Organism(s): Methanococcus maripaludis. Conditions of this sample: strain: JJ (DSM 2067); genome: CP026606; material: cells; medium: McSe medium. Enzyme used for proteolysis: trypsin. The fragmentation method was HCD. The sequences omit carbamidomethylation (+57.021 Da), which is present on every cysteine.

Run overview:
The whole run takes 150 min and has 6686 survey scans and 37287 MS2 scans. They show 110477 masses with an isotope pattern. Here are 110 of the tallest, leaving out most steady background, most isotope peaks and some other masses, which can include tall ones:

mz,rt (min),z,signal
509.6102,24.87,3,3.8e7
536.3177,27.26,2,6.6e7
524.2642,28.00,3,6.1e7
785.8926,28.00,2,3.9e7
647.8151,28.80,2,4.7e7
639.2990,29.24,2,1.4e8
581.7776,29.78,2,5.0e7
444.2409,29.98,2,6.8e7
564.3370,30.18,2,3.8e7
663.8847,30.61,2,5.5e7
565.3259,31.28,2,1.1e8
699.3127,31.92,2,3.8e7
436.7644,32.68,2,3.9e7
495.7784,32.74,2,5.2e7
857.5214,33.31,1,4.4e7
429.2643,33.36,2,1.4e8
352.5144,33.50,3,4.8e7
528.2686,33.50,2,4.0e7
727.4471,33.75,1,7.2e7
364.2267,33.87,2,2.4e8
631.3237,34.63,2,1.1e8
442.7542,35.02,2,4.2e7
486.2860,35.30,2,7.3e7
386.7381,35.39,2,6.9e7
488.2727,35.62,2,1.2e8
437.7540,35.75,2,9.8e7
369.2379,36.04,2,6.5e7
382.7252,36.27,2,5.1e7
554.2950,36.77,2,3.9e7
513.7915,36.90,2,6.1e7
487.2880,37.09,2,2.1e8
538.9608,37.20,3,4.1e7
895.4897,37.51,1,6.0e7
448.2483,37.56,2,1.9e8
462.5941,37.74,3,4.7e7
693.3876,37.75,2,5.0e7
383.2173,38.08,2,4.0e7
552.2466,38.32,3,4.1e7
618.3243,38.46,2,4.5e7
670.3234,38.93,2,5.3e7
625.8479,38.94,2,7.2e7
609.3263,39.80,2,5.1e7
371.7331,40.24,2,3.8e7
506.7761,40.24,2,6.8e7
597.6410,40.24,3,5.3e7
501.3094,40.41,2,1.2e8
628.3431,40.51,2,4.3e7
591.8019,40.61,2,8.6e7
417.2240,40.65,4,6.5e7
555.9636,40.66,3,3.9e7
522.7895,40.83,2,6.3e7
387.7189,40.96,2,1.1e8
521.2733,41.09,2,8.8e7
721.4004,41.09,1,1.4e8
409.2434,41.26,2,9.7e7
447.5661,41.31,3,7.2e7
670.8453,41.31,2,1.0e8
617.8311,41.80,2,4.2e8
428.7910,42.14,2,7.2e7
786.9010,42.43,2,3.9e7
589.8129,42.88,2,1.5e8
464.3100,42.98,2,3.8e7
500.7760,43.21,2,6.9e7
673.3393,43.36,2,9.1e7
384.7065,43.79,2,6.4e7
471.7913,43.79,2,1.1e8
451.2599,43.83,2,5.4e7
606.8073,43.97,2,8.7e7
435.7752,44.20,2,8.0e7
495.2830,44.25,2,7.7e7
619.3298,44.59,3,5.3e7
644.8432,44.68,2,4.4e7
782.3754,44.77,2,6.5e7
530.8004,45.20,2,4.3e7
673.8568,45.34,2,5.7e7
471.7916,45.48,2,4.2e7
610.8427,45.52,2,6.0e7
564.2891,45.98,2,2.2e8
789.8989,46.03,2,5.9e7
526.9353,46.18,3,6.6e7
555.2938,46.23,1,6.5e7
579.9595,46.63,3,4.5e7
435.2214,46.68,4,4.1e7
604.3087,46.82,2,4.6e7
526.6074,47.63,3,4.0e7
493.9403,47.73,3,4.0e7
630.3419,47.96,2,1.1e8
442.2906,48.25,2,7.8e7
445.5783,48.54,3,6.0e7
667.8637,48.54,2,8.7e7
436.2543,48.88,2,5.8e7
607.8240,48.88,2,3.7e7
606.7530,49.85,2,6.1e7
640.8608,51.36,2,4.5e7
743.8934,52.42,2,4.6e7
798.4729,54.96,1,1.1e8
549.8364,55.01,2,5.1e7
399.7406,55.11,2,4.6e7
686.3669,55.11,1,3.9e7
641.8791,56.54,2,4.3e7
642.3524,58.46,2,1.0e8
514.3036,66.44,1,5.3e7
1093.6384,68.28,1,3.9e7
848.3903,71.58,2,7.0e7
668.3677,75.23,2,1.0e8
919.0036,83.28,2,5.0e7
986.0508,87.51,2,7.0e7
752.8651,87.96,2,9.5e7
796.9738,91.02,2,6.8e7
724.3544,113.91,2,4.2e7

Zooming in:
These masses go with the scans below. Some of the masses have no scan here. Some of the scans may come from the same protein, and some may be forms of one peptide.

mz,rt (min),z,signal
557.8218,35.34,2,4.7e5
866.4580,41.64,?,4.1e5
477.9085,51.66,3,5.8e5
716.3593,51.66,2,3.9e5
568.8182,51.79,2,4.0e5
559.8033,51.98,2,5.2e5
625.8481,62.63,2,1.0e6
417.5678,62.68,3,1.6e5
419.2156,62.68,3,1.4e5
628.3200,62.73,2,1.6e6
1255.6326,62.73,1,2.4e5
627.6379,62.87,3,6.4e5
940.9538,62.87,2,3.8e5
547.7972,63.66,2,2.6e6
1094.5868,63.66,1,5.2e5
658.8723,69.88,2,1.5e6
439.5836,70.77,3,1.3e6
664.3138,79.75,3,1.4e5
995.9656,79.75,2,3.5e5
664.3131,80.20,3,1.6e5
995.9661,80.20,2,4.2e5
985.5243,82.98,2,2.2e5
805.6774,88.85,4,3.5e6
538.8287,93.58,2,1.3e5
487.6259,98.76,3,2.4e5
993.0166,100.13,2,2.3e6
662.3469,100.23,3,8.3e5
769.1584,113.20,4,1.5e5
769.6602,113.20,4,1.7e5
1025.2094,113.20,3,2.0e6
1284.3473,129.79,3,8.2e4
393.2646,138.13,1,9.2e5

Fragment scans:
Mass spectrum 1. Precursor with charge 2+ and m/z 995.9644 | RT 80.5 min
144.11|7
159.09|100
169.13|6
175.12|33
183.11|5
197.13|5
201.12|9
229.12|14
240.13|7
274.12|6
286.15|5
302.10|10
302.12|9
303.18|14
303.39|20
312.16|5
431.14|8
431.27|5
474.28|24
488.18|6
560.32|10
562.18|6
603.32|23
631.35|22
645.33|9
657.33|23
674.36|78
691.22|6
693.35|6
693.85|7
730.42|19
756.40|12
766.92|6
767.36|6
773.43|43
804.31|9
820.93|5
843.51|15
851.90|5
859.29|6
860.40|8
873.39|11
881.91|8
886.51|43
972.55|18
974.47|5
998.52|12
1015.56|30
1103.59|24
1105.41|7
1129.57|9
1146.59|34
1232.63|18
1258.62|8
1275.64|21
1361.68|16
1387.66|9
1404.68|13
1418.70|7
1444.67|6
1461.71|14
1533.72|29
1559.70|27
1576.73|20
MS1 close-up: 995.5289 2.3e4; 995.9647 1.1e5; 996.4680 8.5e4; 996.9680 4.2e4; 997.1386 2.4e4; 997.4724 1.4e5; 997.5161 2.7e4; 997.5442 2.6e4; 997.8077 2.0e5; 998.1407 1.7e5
Ranking: {"IDWDGEEMELVAEK[+43.0058]QR": 0.85}
Peak identities:
  175.12 y_1
  303.18 y_2
  474.28 y_3
  603.32 y_4
  674.36 y_5
  773.43 y_6
  886.51 y_7
  1015.56 y_8
  1146.59 y_9
  1275.64 y_10
  1404.68 y_11
  1461.71 y_12
  1576.73 y_13
  881.91 y_14^2
  229.12 b_2
  1105.41 b_9
  286.15 y_2-17
  657.33 y_5-17
  756.40 y_6-17
  998.52 y_8-17
  1129.57 y_9-17
  1258.62 y_10-17
  1387.66 y_11-17
  1444.67 y_12-17
  1559.70 y_13-17
  873.39 y_14-17^2
  201.12 a_2
  274.12 int DW-28
  302.10 int DGE
  302.12 int DW
  431.14 int DGEE
  488.18 int WDGE
  159.09 W immonium

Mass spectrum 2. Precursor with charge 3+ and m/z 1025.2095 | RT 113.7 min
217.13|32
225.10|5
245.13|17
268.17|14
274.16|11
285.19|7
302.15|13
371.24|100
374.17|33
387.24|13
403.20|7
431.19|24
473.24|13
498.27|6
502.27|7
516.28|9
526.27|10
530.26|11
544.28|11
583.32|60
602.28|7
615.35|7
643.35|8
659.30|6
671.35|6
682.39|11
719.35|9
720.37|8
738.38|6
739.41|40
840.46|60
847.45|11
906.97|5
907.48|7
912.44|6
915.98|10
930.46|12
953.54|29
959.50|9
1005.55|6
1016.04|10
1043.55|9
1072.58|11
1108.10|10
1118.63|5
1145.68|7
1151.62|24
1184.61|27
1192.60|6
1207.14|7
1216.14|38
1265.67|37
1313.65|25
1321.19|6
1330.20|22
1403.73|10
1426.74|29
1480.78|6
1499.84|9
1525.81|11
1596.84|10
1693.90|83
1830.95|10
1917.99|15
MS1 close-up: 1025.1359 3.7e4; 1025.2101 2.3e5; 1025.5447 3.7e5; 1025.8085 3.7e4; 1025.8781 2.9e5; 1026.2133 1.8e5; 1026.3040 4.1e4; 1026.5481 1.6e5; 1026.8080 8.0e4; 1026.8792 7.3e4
Ranking: {"IGPFEVESALISHPAVLECAITGVPDPVR": 0.99}
Peak identities:
  371.24 y_3
  583.32 y_5
  682.39 y_6
  739.41 y_7
  840.46 y_8
  953.54 y_9
  1184.61 y_11
  1313.65 y_12
  1426.74 y_13
  1525.81 y_14
  1596.84 y_15
  1693.90 y_16
  847.45 y_16^2
  1830.95 y_17
  915.98 y_17^2
  1917.99 y_18
  959.50 y_18^2
  1016.04 y_19^2
  1072.58 y_20^2
  1108.10 y_21^2
  1151.62 y_22^2
  1216.14 y_23^2
  1265.67 y_24^2
  1330.20 y_25^2
  1403.73 y_26^2
  1480.78 y_28^2
  268.17 b_3
  544.28 b_5
  643.35 b_6
  930.46 b_9
  1043.55 b_10
  906.97 y_17-18^2
  1207.14 y_23-18^2
  1321.19 y_25-18^2
  526.27 b_5-18
  912.44 b_9-18
  516.28 a_5
  615.35 a_6
  217.13 int PF-28
  225.10 int SH
  245.13 int PF
  302.15 int GPF
  374.17 int PFE
  431.19 int GPFE
  473.24 int PFEV
  602.28 int PFEVE
  907.48 y_17-18^2+i

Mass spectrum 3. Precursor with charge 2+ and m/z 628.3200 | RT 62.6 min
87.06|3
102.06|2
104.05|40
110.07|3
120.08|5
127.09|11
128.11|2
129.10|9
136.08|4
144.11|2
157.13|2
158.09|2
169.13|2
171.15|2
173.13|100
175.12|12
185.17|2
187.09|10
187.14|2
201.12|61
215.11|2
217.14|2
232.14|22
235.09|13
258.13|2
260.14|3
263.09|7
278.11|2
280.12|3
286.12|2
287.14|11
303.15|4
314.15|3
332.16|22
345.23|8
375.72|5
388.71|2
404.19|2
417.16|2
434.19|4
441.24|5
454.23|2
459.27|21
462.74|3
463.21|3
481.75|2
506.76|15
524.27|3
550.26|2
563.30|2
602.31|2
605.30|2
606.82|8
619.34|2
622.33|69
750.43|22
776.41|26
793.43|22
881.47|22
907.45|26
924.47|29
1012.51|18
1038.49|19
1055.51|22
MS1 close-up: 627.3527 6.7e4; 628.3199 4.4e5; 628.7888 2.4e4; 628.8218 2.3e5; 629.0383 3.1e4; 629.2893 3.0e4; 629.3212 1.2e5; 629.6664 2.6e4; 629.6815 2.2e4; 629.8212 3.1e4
Ranking: {"SLMMK[+43.0058]YNIGR": 0.90}
Peak identities:
  175.12 y_1
  232.14 y_2
  345.23 y_3
  459.27 y_4
  622.33 y_5
  793.43 y_6
  924.47 y_7
  462.74 y_7^2
  1055.51 y_8
  201.12 b_2
  332.16 b_3
  463.21 b_4
  158.09 y_1-17
  215.11 y_2-17
  605.30 y_5-17
  776.41 y_6-17
  388.71 y_6-17^2
  907.45 y_7-17
  454.23 y_7-17^2
  1038.49 y_8-17
  314.15 b_3-18
  173.13 a_2
  235.09 int MM-28
  263.09 int MM
  278.11 int YN
  303.15 int MK[+43.0058]
  434.19 int MMK[+43.0058]
  87.06 N immonium
  104.05 M immonium
  136.08 Y immonium

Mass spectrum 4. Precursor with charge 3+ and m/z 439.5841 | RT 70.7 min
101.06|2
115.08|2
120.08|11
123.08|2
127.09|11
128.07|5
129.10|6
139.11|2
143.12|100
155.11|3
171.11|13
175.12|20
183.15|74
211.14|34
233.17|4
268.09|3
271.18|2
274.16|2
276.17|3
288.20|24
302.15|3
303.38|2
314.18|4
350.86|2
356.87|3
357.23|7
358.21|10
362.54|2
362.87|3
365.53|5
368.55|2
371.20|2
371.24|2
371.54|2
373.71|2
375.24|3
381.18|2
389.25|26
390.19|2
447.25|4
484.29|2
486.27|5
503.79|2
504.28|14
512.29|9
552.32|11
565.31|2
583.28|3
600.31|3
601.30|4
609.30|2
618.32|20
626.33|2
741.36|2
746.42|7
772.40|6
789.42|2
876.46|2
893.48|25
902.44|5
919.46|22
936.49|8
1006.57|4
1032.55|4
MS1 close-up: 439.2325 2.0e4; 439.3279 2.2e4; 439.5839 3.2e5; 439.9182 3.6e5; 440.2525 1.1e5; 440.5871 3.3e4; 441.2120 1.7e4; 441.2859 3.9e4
Ranking: no peptide assigned

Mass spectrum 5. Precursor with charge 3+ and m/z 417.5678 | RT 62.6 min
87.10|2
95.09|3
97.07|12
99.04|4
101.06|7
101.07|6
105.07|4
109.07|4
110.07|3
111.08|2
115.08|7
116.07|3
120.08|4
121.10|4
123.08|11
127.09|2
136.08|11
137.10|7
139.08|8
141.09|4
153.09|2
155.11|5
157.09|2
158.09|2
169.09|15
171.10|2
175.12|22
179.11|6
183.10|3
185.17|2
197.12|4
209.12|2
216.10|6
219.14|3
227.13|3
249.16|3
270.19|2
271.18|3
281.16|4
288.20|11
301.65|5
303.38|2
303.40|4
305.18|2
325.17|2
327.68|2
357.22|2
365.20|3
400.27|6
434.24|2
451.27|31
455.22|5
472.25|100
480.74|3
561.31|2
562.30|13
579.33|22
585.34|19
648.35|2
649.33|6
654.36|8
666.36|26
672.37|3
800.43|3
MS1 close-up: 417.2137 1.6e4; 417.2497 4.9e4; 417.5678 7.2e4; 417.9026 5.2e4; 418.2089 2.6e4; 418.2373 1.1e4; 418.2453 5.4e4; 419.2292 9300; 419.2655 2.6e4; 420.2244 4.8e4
Ranking: {"RLSDISQYLR": 0.99}
Peak identities:
  175.12 y_1
  288.20 y_2
  451.27 y_3
  579.33 y_4
  666.36 y_5
  270.19 b_2
  357.22 b_3
  472.25 b_4
  585.34 b_5
  672.37 b_6
  800.43 b_7
  158.09 y_1-17
  271.18 y_2-17
  434.24 y_3-17
  561.31 y_4-18
  562.30 y_4-17
  648.35 y_5-18
  649.33 y_5-17
  325.17 y_5-17^2
  127.09 b_2-17^2
  455.22 b_4-17
  654.36 b_6-18
  327.68 b_6-18^2
  216.10 int SQ
  101.07 Q immonium
  136.08 Y immonium

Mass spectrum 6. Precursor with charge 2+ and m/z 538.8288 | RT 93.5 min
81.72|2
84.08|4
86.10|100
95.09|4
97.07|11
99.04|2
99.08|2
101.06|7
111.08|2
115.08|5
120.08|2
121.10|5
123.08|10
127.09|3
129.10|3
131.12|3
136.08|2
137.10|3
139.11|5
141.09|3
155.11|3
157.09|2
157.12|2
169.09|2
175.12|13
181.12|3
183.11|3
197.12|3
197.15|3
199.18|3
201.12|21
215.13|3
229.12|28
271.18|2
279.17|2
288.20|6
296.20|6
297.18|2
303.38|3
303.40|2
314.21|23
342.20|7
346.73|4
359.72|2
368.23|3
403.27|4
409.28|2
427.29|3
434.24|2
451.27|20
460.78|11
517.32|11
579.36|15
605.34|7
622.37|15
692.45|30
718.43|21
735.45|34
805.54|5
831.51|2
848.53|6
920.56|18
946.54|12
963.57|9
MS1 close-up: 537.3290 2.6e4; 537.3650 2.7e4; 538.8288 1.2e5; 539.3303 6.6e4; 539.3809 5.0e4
Ranking: {"LDILK[+43.0058]YLR": 0.45, "LDILK[+43.0058]YIR": 0.45}
I/L variants: identical fragment masses.
Peak identities for the leading candidate:
  175.12 y_1
  288.20 y_2
  451.27 y_3
  622.37 y_4
  735.45 y_5
  368.23 y_5^2
  848.53 y_6
  963.57 y_7
  229.12 b_2
  342.20 b_3
  271.18 y_2-17
  434.24 y_3-17
  605.34 y_4-17
  718.43 y_5-17
  359.72 y_5-17^2
  831.51 y_6-17
  946.54 y_7-17
  201.12 a_2
  314.21 a_3
  86.10 L/I immonium
  136.08 Y immonium

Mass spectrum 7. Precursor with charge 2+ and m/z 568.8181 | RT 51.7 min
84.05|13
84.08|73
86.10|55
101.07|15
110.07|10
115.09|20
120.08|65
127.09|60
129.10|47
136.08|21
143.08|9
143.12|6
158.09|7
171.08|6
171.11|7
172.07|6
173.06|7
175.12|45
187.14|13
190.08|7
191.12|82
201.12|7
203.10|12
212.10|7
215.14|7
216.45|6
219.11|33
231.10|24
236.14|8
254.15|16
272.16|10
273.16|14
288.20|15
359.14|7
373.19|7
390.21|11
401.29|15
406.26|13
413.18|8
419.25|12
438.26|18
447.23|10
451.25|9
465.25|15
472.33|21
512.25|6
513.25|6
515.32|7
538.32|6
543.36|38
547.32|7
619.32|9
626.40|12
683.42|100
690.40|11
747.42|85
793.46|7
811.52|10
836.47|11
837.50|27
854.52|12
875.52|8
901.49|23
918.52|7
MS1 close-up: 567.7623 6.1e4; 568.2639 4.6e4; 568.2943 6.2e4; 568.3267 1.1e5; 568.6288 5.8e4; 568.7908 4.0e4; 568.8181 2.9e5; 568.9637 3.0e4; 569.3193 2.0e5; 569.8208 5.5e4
Ranking: {"AFK[+43.0058]GM[+15.9949]AAILR": 0.85}
Peak identities:
  175.12 y_1
  288.20 y_2
  401.29 y_3
  472.33 y_4
  543.36 y_5
  690.40 y_6
  747.42 y_7
  918.52 y_8
  219.11 b_2
  390.21 b_3
  447.23 b_4
  158.09 y_1-17
  626.40 y_6-64
  683.42 y_7-64
  854.52 y_8-64
  901.49 y_8-17
  451.25 y_8-17^2
  373.19 b_3-17
  191.12 a_2
  115.09 int AA-28
  143.08 int AA
  86.10 L/I immonium
  120.08 F immonium

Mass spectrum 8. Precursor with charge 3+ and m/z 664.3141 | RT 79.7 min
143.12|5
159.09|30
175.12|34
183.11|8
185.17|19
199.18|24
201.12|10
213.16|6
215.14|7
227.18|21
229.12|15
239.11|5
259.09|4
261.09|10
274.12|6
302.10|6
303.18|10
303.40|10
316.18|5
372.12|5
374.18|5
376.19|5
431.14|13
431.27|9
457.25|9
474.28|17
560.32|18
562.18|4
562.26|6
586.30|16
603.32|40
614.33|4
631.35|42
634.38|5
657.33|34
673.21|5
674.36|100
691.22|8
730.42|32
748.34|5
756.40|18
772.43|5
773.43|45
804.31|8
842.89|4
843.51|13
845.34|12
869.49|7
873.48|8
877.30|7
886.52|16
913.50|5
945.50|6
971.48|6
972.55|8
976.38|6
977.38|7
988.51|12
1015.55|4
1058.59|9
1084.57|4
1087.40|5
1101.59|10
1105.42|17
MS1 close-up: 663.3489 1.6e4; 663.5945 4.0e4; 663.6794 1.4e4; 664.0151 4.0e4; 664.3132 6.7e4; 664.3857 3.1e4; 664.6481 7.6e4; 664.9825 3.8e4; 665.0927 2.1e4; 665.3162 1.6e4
Same neutral mass as scan 1, in a different charge state. Shared peaks include that scan's y_1, y_2, y_3, y_4, y_5, y_6, y_7 and y_8.
Ranking: {"IDWDGEEMELVAEK[+43.0058]QR": 0.90}
Peak identities:
  175.12 y_1
  303.18 y_2
  474.28 y_3
  603.32 y_4
  674.36 y_5
  773.43 y_6
  886.52 y_7
  1015.55 y_8
  229.12 b_2
  845.34 b_7
  976.38 b_8
  1105.42 b_9
  457.25 y_3-17
  586.30 y_4-17
  657.33 y_5-17
  756.40 y_6-17
  869.49 y_7-17
  1087.40 b_9-18
  201.12 a_2
  185.17 int LV-28
  213.16 int LV
  259.09 int EE
  261.09 int EM
  302.10 int DGE
  374.18 int MEL
  431.14 int DGEE
  159.09 W immonium
  977.38 b_8+i

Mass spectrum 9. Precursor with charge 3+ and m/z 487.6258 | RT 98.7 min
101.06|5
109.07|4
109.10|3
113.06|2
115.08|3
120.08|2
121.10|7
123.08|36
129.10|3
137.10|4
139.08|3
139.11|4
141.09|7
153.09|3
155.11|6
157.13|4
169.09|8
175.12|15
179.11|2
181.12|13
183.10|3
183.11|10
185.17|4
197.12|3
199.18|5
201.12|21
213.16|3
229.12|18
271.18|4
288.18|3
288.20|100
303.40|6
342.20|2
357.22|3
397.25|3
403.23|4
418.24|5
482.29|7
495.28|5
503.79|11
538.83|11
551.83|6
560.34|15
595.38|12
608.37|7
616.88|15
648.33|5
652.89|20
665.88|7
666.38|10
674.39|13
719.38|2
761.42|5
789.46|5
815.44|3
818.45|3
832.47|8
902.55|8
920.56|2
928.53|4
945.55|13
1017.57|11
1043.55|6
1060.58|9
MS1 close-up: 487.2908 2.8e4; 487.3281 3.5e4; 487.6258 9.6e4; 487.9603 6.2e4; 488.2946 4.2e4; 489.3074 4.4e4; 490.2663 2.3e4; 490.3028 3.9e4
Ranking: {"LDILK[+43.0058]YLRDLR": 0.45, "LDILK[+43.0058]YIRDLR": 0.45}
I/L variants: identical fragment masses.
Peak identities for the leading candidate:
  175.12 y_1
  288.20 y_2
  403.23 y_3
  418.24 y_6^2
  503.79 y_7^2
  560.34 y_8^2
  616.88 y_9^2
  674.39 y_10^2
  229.12 b_2
  342.20 b_3
  271.18 y_2-17
  818.45 y_6-17
  495.28 y_7-17^2
  551.83 y_8-17^2
  665.88 y_10-17^2
  201.12 a_2
  666.38 y_10-17^2+i

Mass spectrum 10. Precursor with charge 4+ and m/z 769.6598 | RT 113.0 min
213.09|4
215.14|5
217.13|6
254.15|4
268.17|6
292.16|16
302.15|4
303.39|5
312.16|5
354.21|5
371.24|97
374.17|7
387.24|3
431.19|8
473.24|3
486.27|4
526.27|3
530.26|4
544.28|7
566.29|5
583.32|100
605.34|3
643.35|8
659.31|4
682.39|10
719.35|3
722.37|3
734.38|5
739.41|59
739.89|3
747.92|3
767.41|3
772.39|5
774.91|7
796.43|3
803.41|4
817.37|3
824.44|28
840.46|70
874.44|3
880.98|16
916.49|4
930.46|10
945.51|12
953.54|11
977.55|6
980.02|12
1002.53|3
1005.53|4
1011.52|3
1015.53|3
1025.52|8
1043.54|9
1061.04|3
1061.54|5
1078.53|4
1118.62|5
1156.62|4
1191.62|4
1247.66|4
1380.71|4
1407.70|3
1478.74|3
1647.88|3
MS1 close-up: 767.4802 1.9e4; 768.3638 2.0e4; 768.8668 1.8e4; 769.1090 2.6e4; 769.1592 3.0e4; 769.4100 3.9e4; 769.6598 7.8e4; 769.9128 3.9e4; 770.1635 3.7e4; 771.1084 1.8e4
Ranking: {"IGPFEVESALISHPAVLECAITGVPDPVR isolated at M+2": 0.99}
Peak identities:
  371.24 y_3
  486.27 y_4
  583.32 y_5
  292.16 y_5^2
  682.39 y_6
  739.41 y_7
  840.46 y_8
  953.54 y_9
  268.17 b_3
  544.28 b_5
  643.35 b_6
  772.39 b_7
  930.46 b_9
  1043.54 b_10
  1156.62 b_11
  1380.71 b_13
  774.91 b_15^2
  1647.88 b_16
  824.44 b_16^2
  880.98 b_17^2
  945.51 b_18^2
  1025.52 b_19^2
  1061.04 b_20^2
  354.21 y_3-17
  566.29 y_5-17
  526.27 b_5-18
  213.09 int PD
  215.14 int IT
  254.15 int GVP
  302.15 int GPF
  312.16 int VPD
  374.17 int PFE
  431.19 int GPFE
  473.24 int PFEV
  1061.54 b_20^2+i

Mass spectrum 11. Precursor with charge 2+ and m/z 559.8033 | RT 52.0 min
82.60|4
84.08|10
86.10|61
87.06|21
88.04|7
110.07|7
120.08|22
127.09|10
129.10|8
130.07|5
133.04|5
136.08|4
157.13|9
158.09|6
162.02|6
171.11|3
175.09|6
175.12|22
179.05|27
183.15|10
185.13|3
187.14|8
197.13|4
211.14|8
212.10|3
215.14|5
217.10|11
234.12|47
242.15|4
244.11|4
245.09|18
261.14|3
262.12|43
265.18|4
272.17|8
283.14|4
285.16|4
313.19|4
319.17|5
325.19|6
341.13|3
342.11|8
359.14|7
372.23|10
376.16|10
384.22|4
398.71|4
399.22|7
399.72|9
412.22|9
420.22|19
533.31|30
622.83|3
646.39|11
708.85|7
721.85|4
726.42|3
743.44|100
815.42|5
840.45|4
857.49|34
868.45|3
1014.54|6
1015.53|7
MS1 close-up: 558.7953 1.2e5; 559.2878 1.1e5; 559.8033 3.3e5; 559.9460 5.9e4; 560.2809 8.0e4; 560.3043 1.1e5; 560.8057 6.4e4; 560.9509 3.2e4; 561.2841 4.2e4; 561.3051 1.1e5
Ranking: {"NFNPIITSGR": 0.99}
Peak identities:
  175.12 y_1
  319.17 y_3
  420.22 y_4
  533.31 y_5
  646.39 y_6
  743.44 y_7
  372.23 y_7^2
  857.49 y_8
  262.12 b_2
  376.16 b_3
  158.09 y_1-17
  726.42 y_7-17
  840.45 y_8-17
  244.11 b_2-18
  245.09 b_2-17
  359.14 b_3-17
  87.06 a_1
  234.12 a_2
  183.15 int PI-28
  187.14 int IT-28
  197.13 int IT-18
  211.14 int PI
  212.10 int NP
  215.14 int IT
  325.19 int NPI
  86.10 L/I immonium
  120.08 F immonium

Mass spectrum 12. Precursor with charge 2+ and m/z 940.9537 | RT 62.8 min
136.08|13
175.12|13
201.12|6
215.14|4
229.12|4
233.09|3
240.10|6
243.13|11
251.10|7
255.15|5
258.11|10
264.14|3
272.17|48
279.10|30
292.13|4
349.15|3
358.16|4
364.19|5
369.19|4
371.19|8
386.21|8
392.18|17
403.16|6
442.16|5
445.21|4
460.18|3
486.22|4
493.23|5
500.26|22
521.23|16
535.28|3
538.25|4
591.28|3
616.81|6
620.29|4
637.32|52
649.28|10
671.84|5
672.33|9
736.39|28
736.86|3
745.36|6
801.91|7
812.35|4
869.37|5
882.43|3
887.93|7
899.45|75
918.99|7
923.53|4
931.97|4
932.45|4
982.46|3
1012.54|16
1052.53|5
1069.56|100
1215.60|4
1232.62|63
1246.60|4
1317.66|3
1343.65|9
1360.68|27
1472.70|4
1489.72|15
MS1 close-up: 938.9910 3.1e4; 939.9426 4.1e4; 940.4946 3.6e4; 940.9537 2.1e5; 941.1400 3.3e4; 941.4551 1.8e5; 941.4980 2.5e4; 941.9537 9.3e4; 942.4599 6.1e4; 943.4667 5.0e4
Ranking: {"YDIEQYGIYVHNNPR": 0.99}
Peak identities:
  175.12 y_1
  272.17 y_2
  386.21 y_3
  500.26 y_4
  637.32 y_5
  736.39 y_6
  899.45 y_7
  1012.54 y_8
  1069.56 y_9
  535.28 y_9^2
  1232.62 y_10
  616.81 y_10^2
  1360.68 y_11
  1489.72 y_12
  745.36 y_12^2
  801.91 y_13^2
  279.10 b_2
  392.18 b_3
  521.23 b_4
  649.28 b_5
  812.35 b_6
  869.37 b_7
  982.46 b_8
  255.15 y_2-17
  369.19 y_3-17
  620.29 y_5-17
  882.43 y_7-17
  1052.53 y_9-17
  1215.60 y_10-17
  1343.65 y_11-17
  672.33 y_11-17^2
  1472.70 y_12-17
  251.10 a_2
  364.19 a_3
  493.23 a_4
  201.12 int DI-28
  215.14 int IE-28
  229.12 int DI
  240.10 int EQ-18
  243.13 int IE
  258.11 int EQ
  264.14 int QY-28
  292.13 int QY
  349.15 int QYG
  358.16 int DIE
  371.19 int IEQ
  486.22 int DIEQ
  136.08 Y immonium

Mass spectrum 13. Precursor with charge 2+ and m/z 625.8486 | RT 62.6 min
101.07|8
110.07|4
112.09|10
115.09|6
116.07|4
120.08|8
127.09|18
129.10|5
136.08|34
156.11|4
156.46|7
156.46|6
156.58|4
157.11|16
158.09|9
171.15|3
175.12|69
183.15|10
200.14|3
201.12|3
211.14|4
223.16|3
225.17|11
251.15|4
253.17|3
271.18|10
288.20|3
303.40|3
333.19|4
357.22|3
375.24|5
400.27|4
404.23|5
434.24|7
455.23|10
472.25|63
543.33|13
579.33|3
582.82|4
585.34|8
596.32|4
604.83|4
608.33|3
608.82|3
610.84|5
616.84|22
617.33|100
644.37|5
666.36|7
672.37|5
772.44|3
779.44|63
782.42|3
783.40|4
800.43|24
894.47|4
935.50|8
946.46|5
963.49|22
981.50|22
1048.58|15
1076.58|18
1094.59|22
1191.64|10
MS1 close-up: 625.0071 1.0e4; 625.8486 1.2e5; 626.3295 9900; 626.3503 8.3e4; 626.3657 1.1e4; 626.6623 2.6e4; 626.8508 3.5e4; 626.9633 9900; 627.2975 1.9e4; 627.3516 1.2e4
The same neutral mass as scan 5, at another charge and at about the same time. Recurring here: that scan's b_4, b_5, b_6, b_7, y_1, y_2, y_4 and y_5.
Ranking: {"RLSDISQYLR": 0.99}
Peak identities:
  175.12 y_1
  288.20 y_2
  579.33 y_4
  666.36 y_5
  779.44 y_6
  894.47 y_7
  981.50 y_8
  1094.59 y_9
  357.22 b_3
  472.25 b_4
  585.34 b_5
  672.37 b_6
  800.43 b_7
  963.49 b_8
  1076.58 b_9
  157.11 y_1-18
  158.09 y_1-17
  271.18 y_2-17
  434.24 y_3-17
  253.17 b_2-17
  455.23 b_4-17
  782.42 b_7-18
  783.40 b_7-17
  946.46 b_8-17
  644.37 a_6
  772.44 a_7
  935.50 a_8
  1048.58 a_9
  616.84 p-18^2
  617.33 p-17^2
  201.12 int LS
  101.07 Q immonium
  112.09 R-17 immonium
  136.08 Y immonium

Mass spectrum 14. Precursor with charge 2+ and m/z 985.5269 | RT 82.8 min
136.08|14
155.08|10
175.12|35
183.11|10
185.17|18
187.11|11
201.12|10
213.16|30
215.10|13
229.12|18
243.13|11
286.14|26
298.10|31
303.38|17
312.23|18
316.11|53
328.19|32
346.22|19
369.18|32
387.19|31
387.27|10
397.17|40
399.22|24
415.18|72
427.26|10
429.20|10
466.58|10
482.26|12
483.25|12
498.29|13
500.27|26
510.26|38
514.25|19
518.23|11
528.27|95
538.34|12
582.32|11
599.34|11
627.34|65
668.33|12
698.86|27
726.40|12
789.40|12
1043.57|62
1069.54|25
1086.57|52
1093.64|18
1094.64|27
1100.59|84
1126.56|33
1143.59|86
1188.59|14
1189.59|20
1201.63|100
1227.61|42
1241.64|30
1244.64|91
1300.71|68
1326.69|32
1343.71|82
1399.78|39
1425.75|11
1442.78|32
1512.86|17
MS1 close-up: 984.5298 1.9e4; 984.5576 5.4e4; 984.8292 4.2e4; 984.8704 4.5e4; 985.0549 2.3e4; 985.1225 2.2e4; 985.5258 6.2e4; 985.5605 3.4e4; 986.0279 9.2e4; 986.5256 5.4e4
Ranking: {"EADVLVVTGPVTGAWEK[+43.0058]R": 0.90}
Peak identities:
  175.12 y_1
  346.22 y_2
  789.40 y_6
  1086.57 y_9
  1143.59 y_10
  1244.64 y_11
  1343.71 y_12
  1442.78 y_13
  316.11 b_3
  415.18 b_4
  528.27 b_5
  627.34 b_6
  726.40 b_7
  1069.54 y_9-17
  1126.56 y_10-17
  1227.61 y_11-17
  1326.69 y_12-17
  1425.75 y_13-17
  298.10 b_3-18
  397.17 b_4-18
  510.26 b_5-18
  387.19 a_4
  500.27 a_5
  599.34 a_6
  155.08 int GP
  183.11 int VT-18
  185.17 int VL-28
  187.11 int DV-28
  201.12 int VT
  213.16 int VL
  215.10 int DV
  286.14 int ADV
  312.23 int VLV
  328.19 int DVL
  399.22 int ADVL
  427.26 int DVLV

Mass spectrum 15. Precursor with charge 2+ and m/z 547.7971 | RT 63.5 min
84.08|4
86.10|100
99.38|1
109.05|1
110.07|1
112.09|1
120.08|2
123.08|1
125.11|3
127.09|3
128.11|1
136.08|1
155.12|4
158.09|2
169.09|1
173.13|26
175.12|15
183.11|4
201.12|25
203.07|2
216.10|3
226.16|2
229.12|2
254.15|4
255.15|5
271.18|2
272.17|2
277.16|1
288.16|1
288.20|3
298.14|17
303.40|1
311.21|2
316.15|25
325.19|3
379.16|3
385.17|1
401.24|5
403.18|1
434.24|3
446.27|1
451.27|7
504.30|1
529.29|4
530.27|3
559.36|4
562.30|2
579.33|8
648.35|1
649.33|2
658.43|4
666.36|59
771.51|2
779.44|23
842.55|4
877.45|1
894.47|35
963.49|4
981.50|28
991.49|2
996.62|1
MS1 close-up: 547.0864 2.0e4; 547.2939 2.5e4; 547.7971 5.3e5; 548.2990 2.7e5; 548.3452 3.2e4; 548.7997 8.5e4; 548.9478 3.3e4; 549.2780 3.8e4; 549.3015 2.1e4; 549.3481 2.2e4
Relative to scan 5, the neutral mass is about 156.10 Da lighter. Shared peaks include scan 5's y_1, y_2, y_3, y_4 and y_5. Moved by the same mass: scan 5's b_3 to 201.12 (b_2 here), b_4 to 316.15 (b_3 here).
Ranking: {"LSDISQYLR": 0.99}
Peak identities:
  175.12 y_1
  288.20 y_2
  451.27 y_3
  579.33 y_4
  666.36 y_5
  779.44 y_6
  894.47 y_7
  981.50 y_8
  201.12 b_2
  316.15 b_3
  158.09 y_1-17
  271.18 y_2-17
  434.24 y_3-17
  562.30 y_4-17
  648.35 y_5-18
  649.33 y_5-17
  877.45 y_7-17
  963.49 y_8-18
  183.11 b_2-18
  298.14 b_3-18
  173.13 a_2
  288.16 a_3
  203.07 int SD
  216.10 int SQ
  229.12 int DI
  277.16 int YL
  379.16 int SQY
  403.18 int SDIS
  86.10 L/I immonium
  112.09 R-17 immonium
  136.08 Y immonium

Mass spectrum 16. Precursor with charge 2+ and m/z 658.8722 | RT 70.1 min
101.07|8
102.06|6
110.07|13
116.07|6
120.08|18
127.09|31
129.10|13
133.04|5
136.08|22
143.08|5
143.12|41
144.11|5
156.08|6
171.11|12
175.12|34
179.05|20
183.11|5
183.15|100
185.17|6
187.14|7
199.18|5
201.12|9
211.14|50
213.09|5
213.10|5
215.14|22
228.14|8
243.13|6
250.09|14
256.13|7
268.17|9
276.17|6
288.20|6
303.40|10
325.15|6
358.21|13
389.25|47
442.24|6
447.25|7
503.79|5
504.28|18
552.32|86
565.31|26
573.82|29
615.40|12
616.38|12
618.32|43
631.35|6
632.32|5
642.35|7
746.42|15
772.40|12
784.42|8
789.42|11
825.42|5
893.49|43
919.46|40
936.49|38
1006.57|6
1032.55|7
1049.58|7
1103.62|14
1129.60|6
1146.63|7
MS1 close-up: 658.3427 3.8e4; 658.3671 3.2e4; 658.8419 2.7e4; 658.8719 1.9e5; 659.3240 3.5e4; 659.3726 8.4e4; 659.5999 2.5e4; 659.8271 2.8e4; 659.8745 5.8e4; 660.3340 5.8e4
Ranking: {"GIPIFK[+43.0058]NDTLR": 0.80}
Peak identities:
  175.12 y_1
  288.20 y_2
  389.25 y_3
  504.28 y_4
  618.32 y_5
  789.42 y_6
  936.49 y_7
  1049.58 y_8
  1146.63 y_9
  573.82 y_9^2
  171.11 b_2
  268.17 b_3
  772.40 y_6-17
  919.46 y_7-17
  1032.55 y_8-17
  1129.60 y_9-17
  565.31 y_9-17^2
  143.12 a_2
  358.21 int PIF
  120.08 F immonium

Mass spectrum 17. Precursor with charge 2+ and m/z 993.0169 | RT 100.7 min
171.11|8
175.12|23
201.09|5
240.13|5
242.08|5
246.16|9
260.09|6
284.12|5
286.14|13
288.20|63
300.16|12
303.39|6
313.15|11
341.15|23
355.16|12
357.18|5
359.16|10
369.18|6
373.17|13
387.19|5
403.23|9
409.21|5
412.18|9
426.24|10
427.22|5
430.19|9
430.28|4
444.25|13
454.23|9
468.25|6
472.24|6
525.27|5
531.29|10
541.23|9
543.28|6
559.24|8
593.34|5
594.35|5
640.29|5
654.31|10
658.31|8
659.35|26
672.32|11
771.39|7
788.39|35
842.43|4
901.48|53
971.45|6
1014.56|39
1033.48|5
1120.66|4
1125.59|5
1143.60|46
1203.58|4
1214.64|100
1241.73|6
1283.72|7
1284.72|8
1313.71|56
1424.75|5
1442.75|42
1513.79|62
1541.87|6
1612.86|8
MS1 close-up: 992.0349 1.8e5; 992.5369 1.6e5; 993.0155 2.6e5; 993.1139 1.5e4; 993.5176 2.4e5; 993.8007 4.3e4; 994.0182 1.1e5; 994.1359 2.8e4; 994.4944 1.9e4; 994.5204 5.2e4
Ranking: {"IGDSVAEVAEILEQQDIR": 0.99}
Peak identities:
  175.12 y_1
  288.20 y_2
  403.23 y_3
  531.29 y_4
  659.35 y_5
  788.39 y_6
  901.48 y_7
  1014.56 y_8
  1143.60 y_9
  1214.64 y_10
  1313.71 y_11
  1442.75 y_12
  1513.79 y_13
  1612.86 y_14
  171.11 b_2
  286.14 b_3
  373.17 b_4
  472.24 b_5
  543.28 b_6
  672.32 b_7
  771.39 b_8
  842.43 b_9
  1125.59 y_9-18
  1424.75 y_12-18
  355.16 b_4-18
  454.23 b_5-18
  525.27 b_6-18
  654.31 b_7-18
  444.25 a_5
  201.09 int AE
  242.08 int GDS-18
  260.09 int GDS
  300.16 int VAE
  357.18 int QDI
  359.16 int GDSV
  387.19 int SVAE

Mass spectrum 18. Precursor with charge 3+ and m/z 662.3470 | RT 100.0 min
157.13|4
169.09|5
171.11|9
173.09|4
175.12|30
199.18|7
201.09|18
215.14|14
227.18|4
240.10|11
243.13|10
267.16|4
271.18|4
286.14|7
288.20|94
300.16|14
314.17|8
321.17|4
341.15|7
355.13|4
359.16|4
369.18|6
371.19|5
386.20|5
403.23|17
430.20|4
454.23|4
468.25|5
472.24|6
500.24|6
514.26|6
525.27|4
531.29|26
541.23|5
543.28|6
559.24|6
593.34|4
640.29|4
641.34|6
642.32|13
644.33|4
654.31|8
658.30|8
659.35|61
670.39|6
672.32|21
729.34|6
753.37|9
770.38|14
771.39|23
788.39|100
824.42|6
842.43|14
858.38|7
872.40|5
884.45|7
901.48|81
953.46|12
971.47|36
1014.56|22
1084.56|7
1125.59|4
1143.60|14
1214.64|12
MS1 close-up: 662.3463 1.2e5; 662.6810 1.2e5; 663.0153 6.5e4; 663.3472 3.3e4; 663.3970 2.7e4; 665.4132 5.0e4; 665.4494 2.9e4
The same neutral mass as scan 17, in a different charge state. Recurring here: scan 17's y_3, y_4, y_5, y_6, y_7, y_8, y_9 and y_10.
Ranking: {"IGDSVAEVAEILEQQDIR": 0.99}
Peak identities:
  175.12 y_1
  288.20 y_2
  403.23 y_3
  531.29 y_4
  659.35 y_5
  788.39 y_6
  901.48 y_7
  1014.56 y_8
  1143.60 y_9
  1214.64 y_10
  171.11 b_2
  286.14 b_3
  472.24 b_5
  543.28 b_6
  672.32 b_7
  771.39 b_8
  842.43 b_9
  971.47 b_10
  1084.56 b_11
  271.18 y_2-17
  386.20 y_3-17
  514.26 y_4-17
  641.34 y_5-18
  642.32 y_5-17
  321.17 y_5-18^2
  770.38 y_6-18
  884.45 y_7-17
  1125.59 y_9-18
  454.23 b_5-18
  525.27 b_6-18
  654.31 b_7-18
  753.37 b_8-18
  824.42 b_9-18
  953.46 b_10-18
  644.33 a_7
  173.09 int AE-28
  199.18 int IL-28
  201.09 int AE
  215.14 int EI-28
  227.18 int IL
  243.13 int EI
  300.16 int VAE
  314.17 int AEI
  359.16 int GDSV
  371.19 int LEQ

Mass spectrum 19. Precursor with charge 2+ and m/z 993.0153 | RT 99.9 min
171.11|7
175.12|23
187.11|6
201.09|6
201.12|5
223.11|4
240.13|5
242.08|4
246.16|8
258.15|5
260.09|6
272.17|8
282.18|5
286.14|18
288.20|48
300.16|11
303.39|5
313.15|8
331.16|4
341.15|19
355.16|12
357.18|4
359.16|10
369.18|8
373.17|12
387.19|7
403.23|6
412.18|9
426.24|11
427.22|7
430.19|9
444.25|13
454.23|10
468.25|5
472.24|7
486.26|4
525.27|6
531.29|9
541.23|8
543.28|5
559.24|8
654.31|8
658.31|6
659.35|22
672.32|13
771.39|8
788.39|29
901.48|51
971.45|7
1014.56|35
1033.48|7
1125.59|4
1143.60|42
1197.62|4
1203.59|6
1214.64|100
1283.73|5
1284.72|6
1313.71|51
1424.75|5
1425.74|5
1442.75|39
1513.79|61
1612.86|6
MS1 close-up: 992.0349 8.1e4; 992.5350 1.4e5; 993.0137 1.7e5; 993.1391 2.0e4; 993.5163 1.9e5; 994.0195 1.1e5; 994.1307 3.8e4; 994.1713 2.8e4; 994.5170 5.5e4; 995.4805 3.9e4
Same neutral mass as scan 18, at another charge and at about the same time. The peaks in common include scan 18's y_3, y_4, y_5, y_6, y_7, y_8, y_9 and y_10.
Ranking: {"IGDSVAEVAEILEQQDIR": 0.99}
Peak identities:
  175.12 y_1
  288.20 y_2
  403.23 y_3
  531.29 y_4
  659.35 y_5
  788.39 y_6
  901.48 y_7
  1014.56 y_8
  1143.60 y_9
  1214.64 y_10
  1313.71 y_11
  1442.75 y_12
  1513.79 y_13
  1612.86 y_14
  171.11 b_2
  286.14 b_3
  373.17 b_4
  472.24 b_5
  543.28 b_6
  672.32 b_7
  771.39 b_8
  1125.59 y_9-18
  1424.75 y_12-18
  355.16 b_4-18
  454.23 b_5-18
  525.27 b_6-18
  654.31 b_7-18
  258.15 a_3
  444.25 a_5
  187.11 int SV
  201.09 int AE
  242.08 int GDS-18
  260.09 int GDS
  300.16 int VAE
  357.18 int QDI
  359.16 int GDSV
  387.19 int SVAE
  1425.74 y_12-18+i

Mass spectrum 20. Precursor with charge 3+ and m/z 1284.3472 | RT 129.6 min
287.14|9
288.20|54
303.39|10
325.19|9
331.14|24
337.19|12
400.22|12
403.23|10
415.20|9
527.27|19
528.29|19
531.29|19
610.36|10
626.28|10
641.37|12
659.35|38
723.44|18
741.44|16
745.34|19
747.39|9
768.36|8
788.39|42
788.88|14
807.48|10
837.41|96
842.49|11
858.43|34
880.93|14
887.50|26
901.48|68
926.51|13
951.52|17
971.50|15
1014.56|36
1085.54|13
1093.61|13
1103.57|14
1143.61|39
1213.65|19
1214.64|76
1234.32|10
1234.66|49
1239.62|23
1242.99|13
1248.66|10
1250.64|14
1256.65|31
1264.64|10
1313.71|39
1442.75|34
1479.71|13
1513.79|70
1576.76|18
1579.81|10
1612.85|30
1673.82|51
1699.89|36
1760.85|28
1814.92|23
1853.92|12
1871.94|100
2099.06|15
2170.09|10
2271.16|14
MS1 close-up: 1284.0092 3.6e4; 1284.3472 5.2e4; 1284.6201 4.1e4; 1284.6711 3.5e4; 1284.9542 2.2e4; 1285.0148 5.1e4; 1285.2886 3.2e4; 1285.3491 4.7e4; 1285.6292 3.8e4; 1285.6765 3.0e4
Ranking: no peptide assigned

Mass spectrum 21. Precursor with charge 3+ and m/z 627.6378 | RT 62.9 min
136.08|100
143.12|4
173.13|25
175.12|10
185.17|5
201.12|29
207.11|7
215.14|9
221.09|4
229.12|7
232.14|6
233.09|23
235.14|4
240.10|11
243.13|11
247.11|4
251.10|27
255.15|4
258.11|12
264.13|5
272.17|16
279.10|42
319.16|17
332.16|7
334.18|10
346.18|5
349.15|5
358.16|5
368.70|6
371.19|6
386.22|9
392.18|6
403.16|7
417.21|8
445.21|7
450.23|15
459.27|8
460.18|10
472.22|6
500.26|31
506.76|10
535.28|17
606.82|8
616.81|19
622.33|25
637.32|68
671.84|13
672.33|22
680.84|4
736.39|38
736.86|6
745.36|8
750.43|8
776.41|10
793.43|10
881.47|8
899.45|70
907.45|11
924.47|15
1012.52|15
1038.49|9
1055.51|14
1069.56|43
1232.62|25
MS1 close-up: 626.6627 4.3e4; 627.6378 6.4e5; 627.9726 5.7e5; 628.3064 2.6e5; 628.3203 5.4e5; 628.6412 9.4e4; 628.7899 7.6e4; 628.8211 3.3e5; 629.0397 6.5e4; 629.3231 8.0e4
The same neutral mass as scan 12, at another charge and at about the same time. Recurring here: that scan's y_5, y_6, y_7, y_9, y_9^2, y_10, y_10^2 and y_12^2.
Ranking: {"YDIEQYGIYVHNNPR": 0.99}
Peak identities:
  175.12 y_1
  272.17 y_2
  386.22 y_3
  500.26 y_4
  637.32 y_5
  319.16 y_5^2
  736.39 y_6
  368.70 y_6^2
  899.45 y_7
  450.23 y_7^2
  1069.56 y_9
  535.28 y_9^2
  1232.62 y_10
  616.81 y_10^2
  680.84 y_11^2
  745.36 y_12^2
  279.10 b_2
  392.18 b_3
  255.15 y_2-17
  672.33 y_11-17^2
  251.10 a_2
  201.12 int DI-28
  215.14 int IE-28
  221.09 int YG
  229.12 int DI
  240.10 int EQ-18
  243.13 int IE
  258.11 int EQ
  334.18 int YGI
  349.15 int QYG
  358.16 int DIE
  371.19 int IEQ
  136.08 Y immonium

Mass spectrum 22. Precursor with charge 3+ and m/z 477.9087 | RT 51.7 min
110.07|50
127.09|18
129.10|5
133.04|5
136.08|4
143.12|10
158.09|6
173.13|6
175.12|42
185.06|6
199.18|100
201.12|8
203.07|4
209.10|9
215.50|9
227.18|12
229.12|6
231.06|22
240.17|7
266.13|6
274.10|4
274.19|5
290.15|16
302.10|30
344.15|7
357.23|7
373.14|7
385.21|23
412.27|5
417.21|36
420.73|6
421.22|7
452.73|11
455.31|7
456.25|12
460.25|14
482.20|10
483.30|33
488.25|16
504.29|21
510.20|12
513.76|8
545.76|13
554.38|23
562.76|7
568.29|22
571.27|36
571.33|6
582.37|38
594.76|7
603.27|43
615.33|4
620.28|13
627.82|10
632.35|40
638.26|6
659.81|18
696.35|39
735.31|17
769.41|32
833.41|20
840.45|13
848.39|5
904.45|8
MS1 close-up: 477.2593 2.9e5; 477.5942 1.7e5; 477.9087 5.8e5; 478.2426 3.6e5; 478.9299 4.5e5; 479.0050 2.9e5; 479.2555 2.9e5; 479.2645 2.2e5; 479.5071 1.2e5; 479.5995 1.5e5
Ranking: {"LIDDAAHQFM[+15.9949]VR": 0.99}
Peak identities:
  175.12 y_1
  274.19 y_2
  421.22 y_3
  568.29 y_4
  696.35 y_5
  833.41 y_6
  417.21 y_6^2
  904.45 y_7
  452.73 y_7^2
  488.25 y_8^2
  545.76 y_9^2
  603.27 y_10^2
  659.81 y_11^2
  227.18 b_2
  158.09 y_1-17
  357.23 y_3-64
  504.29 y_4-64
  632.35 y_5-64
  769.41 y_6-64
  385.21 y_6-64^2
  840.45 y_7-64
  420.73 y_7-64^2
  456.25 y_8-64^2
  513.76 y_9-64^2
  571.27 y_10-64^2
  594.76 y_10-17^2
  627.82 y_11-64^2
  199.18 a_2
  201.12 int ID-28
  203.07 int DD-28
  209.10 int AH
  229.12 int ID
  231.06 int DD
  266.13 int HQ
  302.10 int DDA
  344.15 int IDD
  373.14 int DDAA
  110.07 H immonium
Looks chimeric with: RIAAAVLDCGIDR (3+), giving y_2 290.15, b_4 412.27, y_4 460.25, b_5 483.30, b_6 582.37, y_5 620.28, y_6 735.31, y_7 848.39

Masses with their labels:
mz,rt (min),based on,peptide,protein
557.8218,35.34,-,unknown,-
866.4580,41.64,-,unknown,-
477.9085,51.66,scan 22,LIDDAAHQFM[+15.9949]VR,prf1
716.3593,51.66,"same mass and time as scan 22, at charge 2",LIDDAAHQFM[+15.9949]VR,prf1
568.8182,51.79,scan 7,AFK[+43.0058]GM[+15.9949]AAILR,prf1
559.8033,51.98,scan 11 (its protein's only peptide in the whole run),NFNPIITSGR,Uncharacterized protein (A0A8T4CMN6) (rests on one peptide)
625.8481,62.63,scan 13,RLSDISQYLR,prf1
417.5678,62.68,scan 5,RLSDISQYLR,prf1
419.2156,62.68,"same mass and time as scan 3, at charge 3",SLMMK[+43.0058]YNIGR,kdsD
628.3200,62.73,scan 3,SLMMK[+43.0058]YNIGR,kdsD
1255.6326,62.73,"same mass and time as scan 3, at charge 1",SLMMK[+43.0058]YNIGR,kdsD
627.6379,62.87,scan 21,YDIEQYGIYVHNNPR,Energy-converting hydrogenase A subunit N (A0A7J9S3E1)
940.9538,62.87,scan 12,YDIEQYGIYVHNNPR,Energy-converting hydrogenase A subunit N (A0A7J9S3E1)
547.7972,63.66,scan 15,LSDISQYLR,prf1
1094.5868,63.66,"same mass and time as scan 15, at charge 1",LSDISQYLR,prf1
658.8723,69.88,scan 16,GIPIFK[+43.0058]NDTLR (uncertain),"kdsD, if the peptide is right"
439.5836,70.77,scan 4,unknown,-
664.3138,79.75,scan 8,IDWDGEEMELVAEK[+43.0058]QR,kdsD
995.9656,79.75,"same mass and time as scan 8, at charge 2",IDWDGEEMELVAEK[+43.0058]QR,kdsD
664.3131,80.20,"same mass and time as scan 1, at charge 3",IDWDGEEMELVAEK[+43.0058]QR,kdsD
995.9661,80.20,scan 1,IDWDGEEMELVAEK[+43.0058]QR,kdsD
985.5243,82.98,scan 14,EADVLVVTGPVTGAWEK[+43.0058]R,Energy-converting hydrogenase A subunit N (A0A7J9S3E1)
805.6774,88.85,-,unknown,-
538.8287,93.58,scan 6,LDILK[+43.0058]YLR (I or L uncertain),kdsD
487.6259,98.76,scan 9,LDILK[+43.0058]YLRDLR (I or L uncertain),kdsD
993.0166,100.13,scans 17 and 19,IGDSVAEVAEILEQQDIR,kdsD
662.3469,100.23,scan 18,IGDSVAEVAEILEQQDIR,kdsD
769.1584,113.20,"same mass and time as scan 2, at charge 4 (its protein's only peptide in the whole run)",IGPFEVESALISHPAVLECAITGVPDPVR,AMP-binding protein (A0A8T4H6D6) (rests on one peptide)
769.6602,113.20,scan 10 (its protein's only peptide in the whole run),IGPFEVESALISHPAVLECAITGVPDPVR isolated at M+2,AMP-binding protein (A0A8T4H6D6) (rests on one peptide)
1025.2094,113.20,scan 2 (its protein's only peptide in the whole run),IGPFEVESALISHPAVLECAITGVPDPVR,AMP-binding protein (A0A8T4H6D6) (rests on one peptide)
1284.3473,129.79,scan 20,unknown,-
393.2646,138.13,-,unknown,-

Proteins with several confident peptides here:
- Scans 1, 3, 6, 8, 9, 17, 18 and 19: 5 peptides of Arabinose 5-phosphate isomerase KdsD (kdsD, A0A2L1CCV9). These scans cover residues 149-158, 218-235, 252-262 and 347-362 of its 415 residues. Scan 16 may belong here too.
- Scans 5, 7, 13, 15 and 22: 4 peptides of Peptide chain release factor subunit 1 (prf1, P61731). These scans cover residues 39-48, 189-200 and 407-416 of its 419 residues.
- Scans 12, 14 and 21: 2 peptides of Energy-converting hydrogenase A subunit N (HNP87_000267, A0A7J9S3E1). These scans cover residues 37-69 of its 157 residues.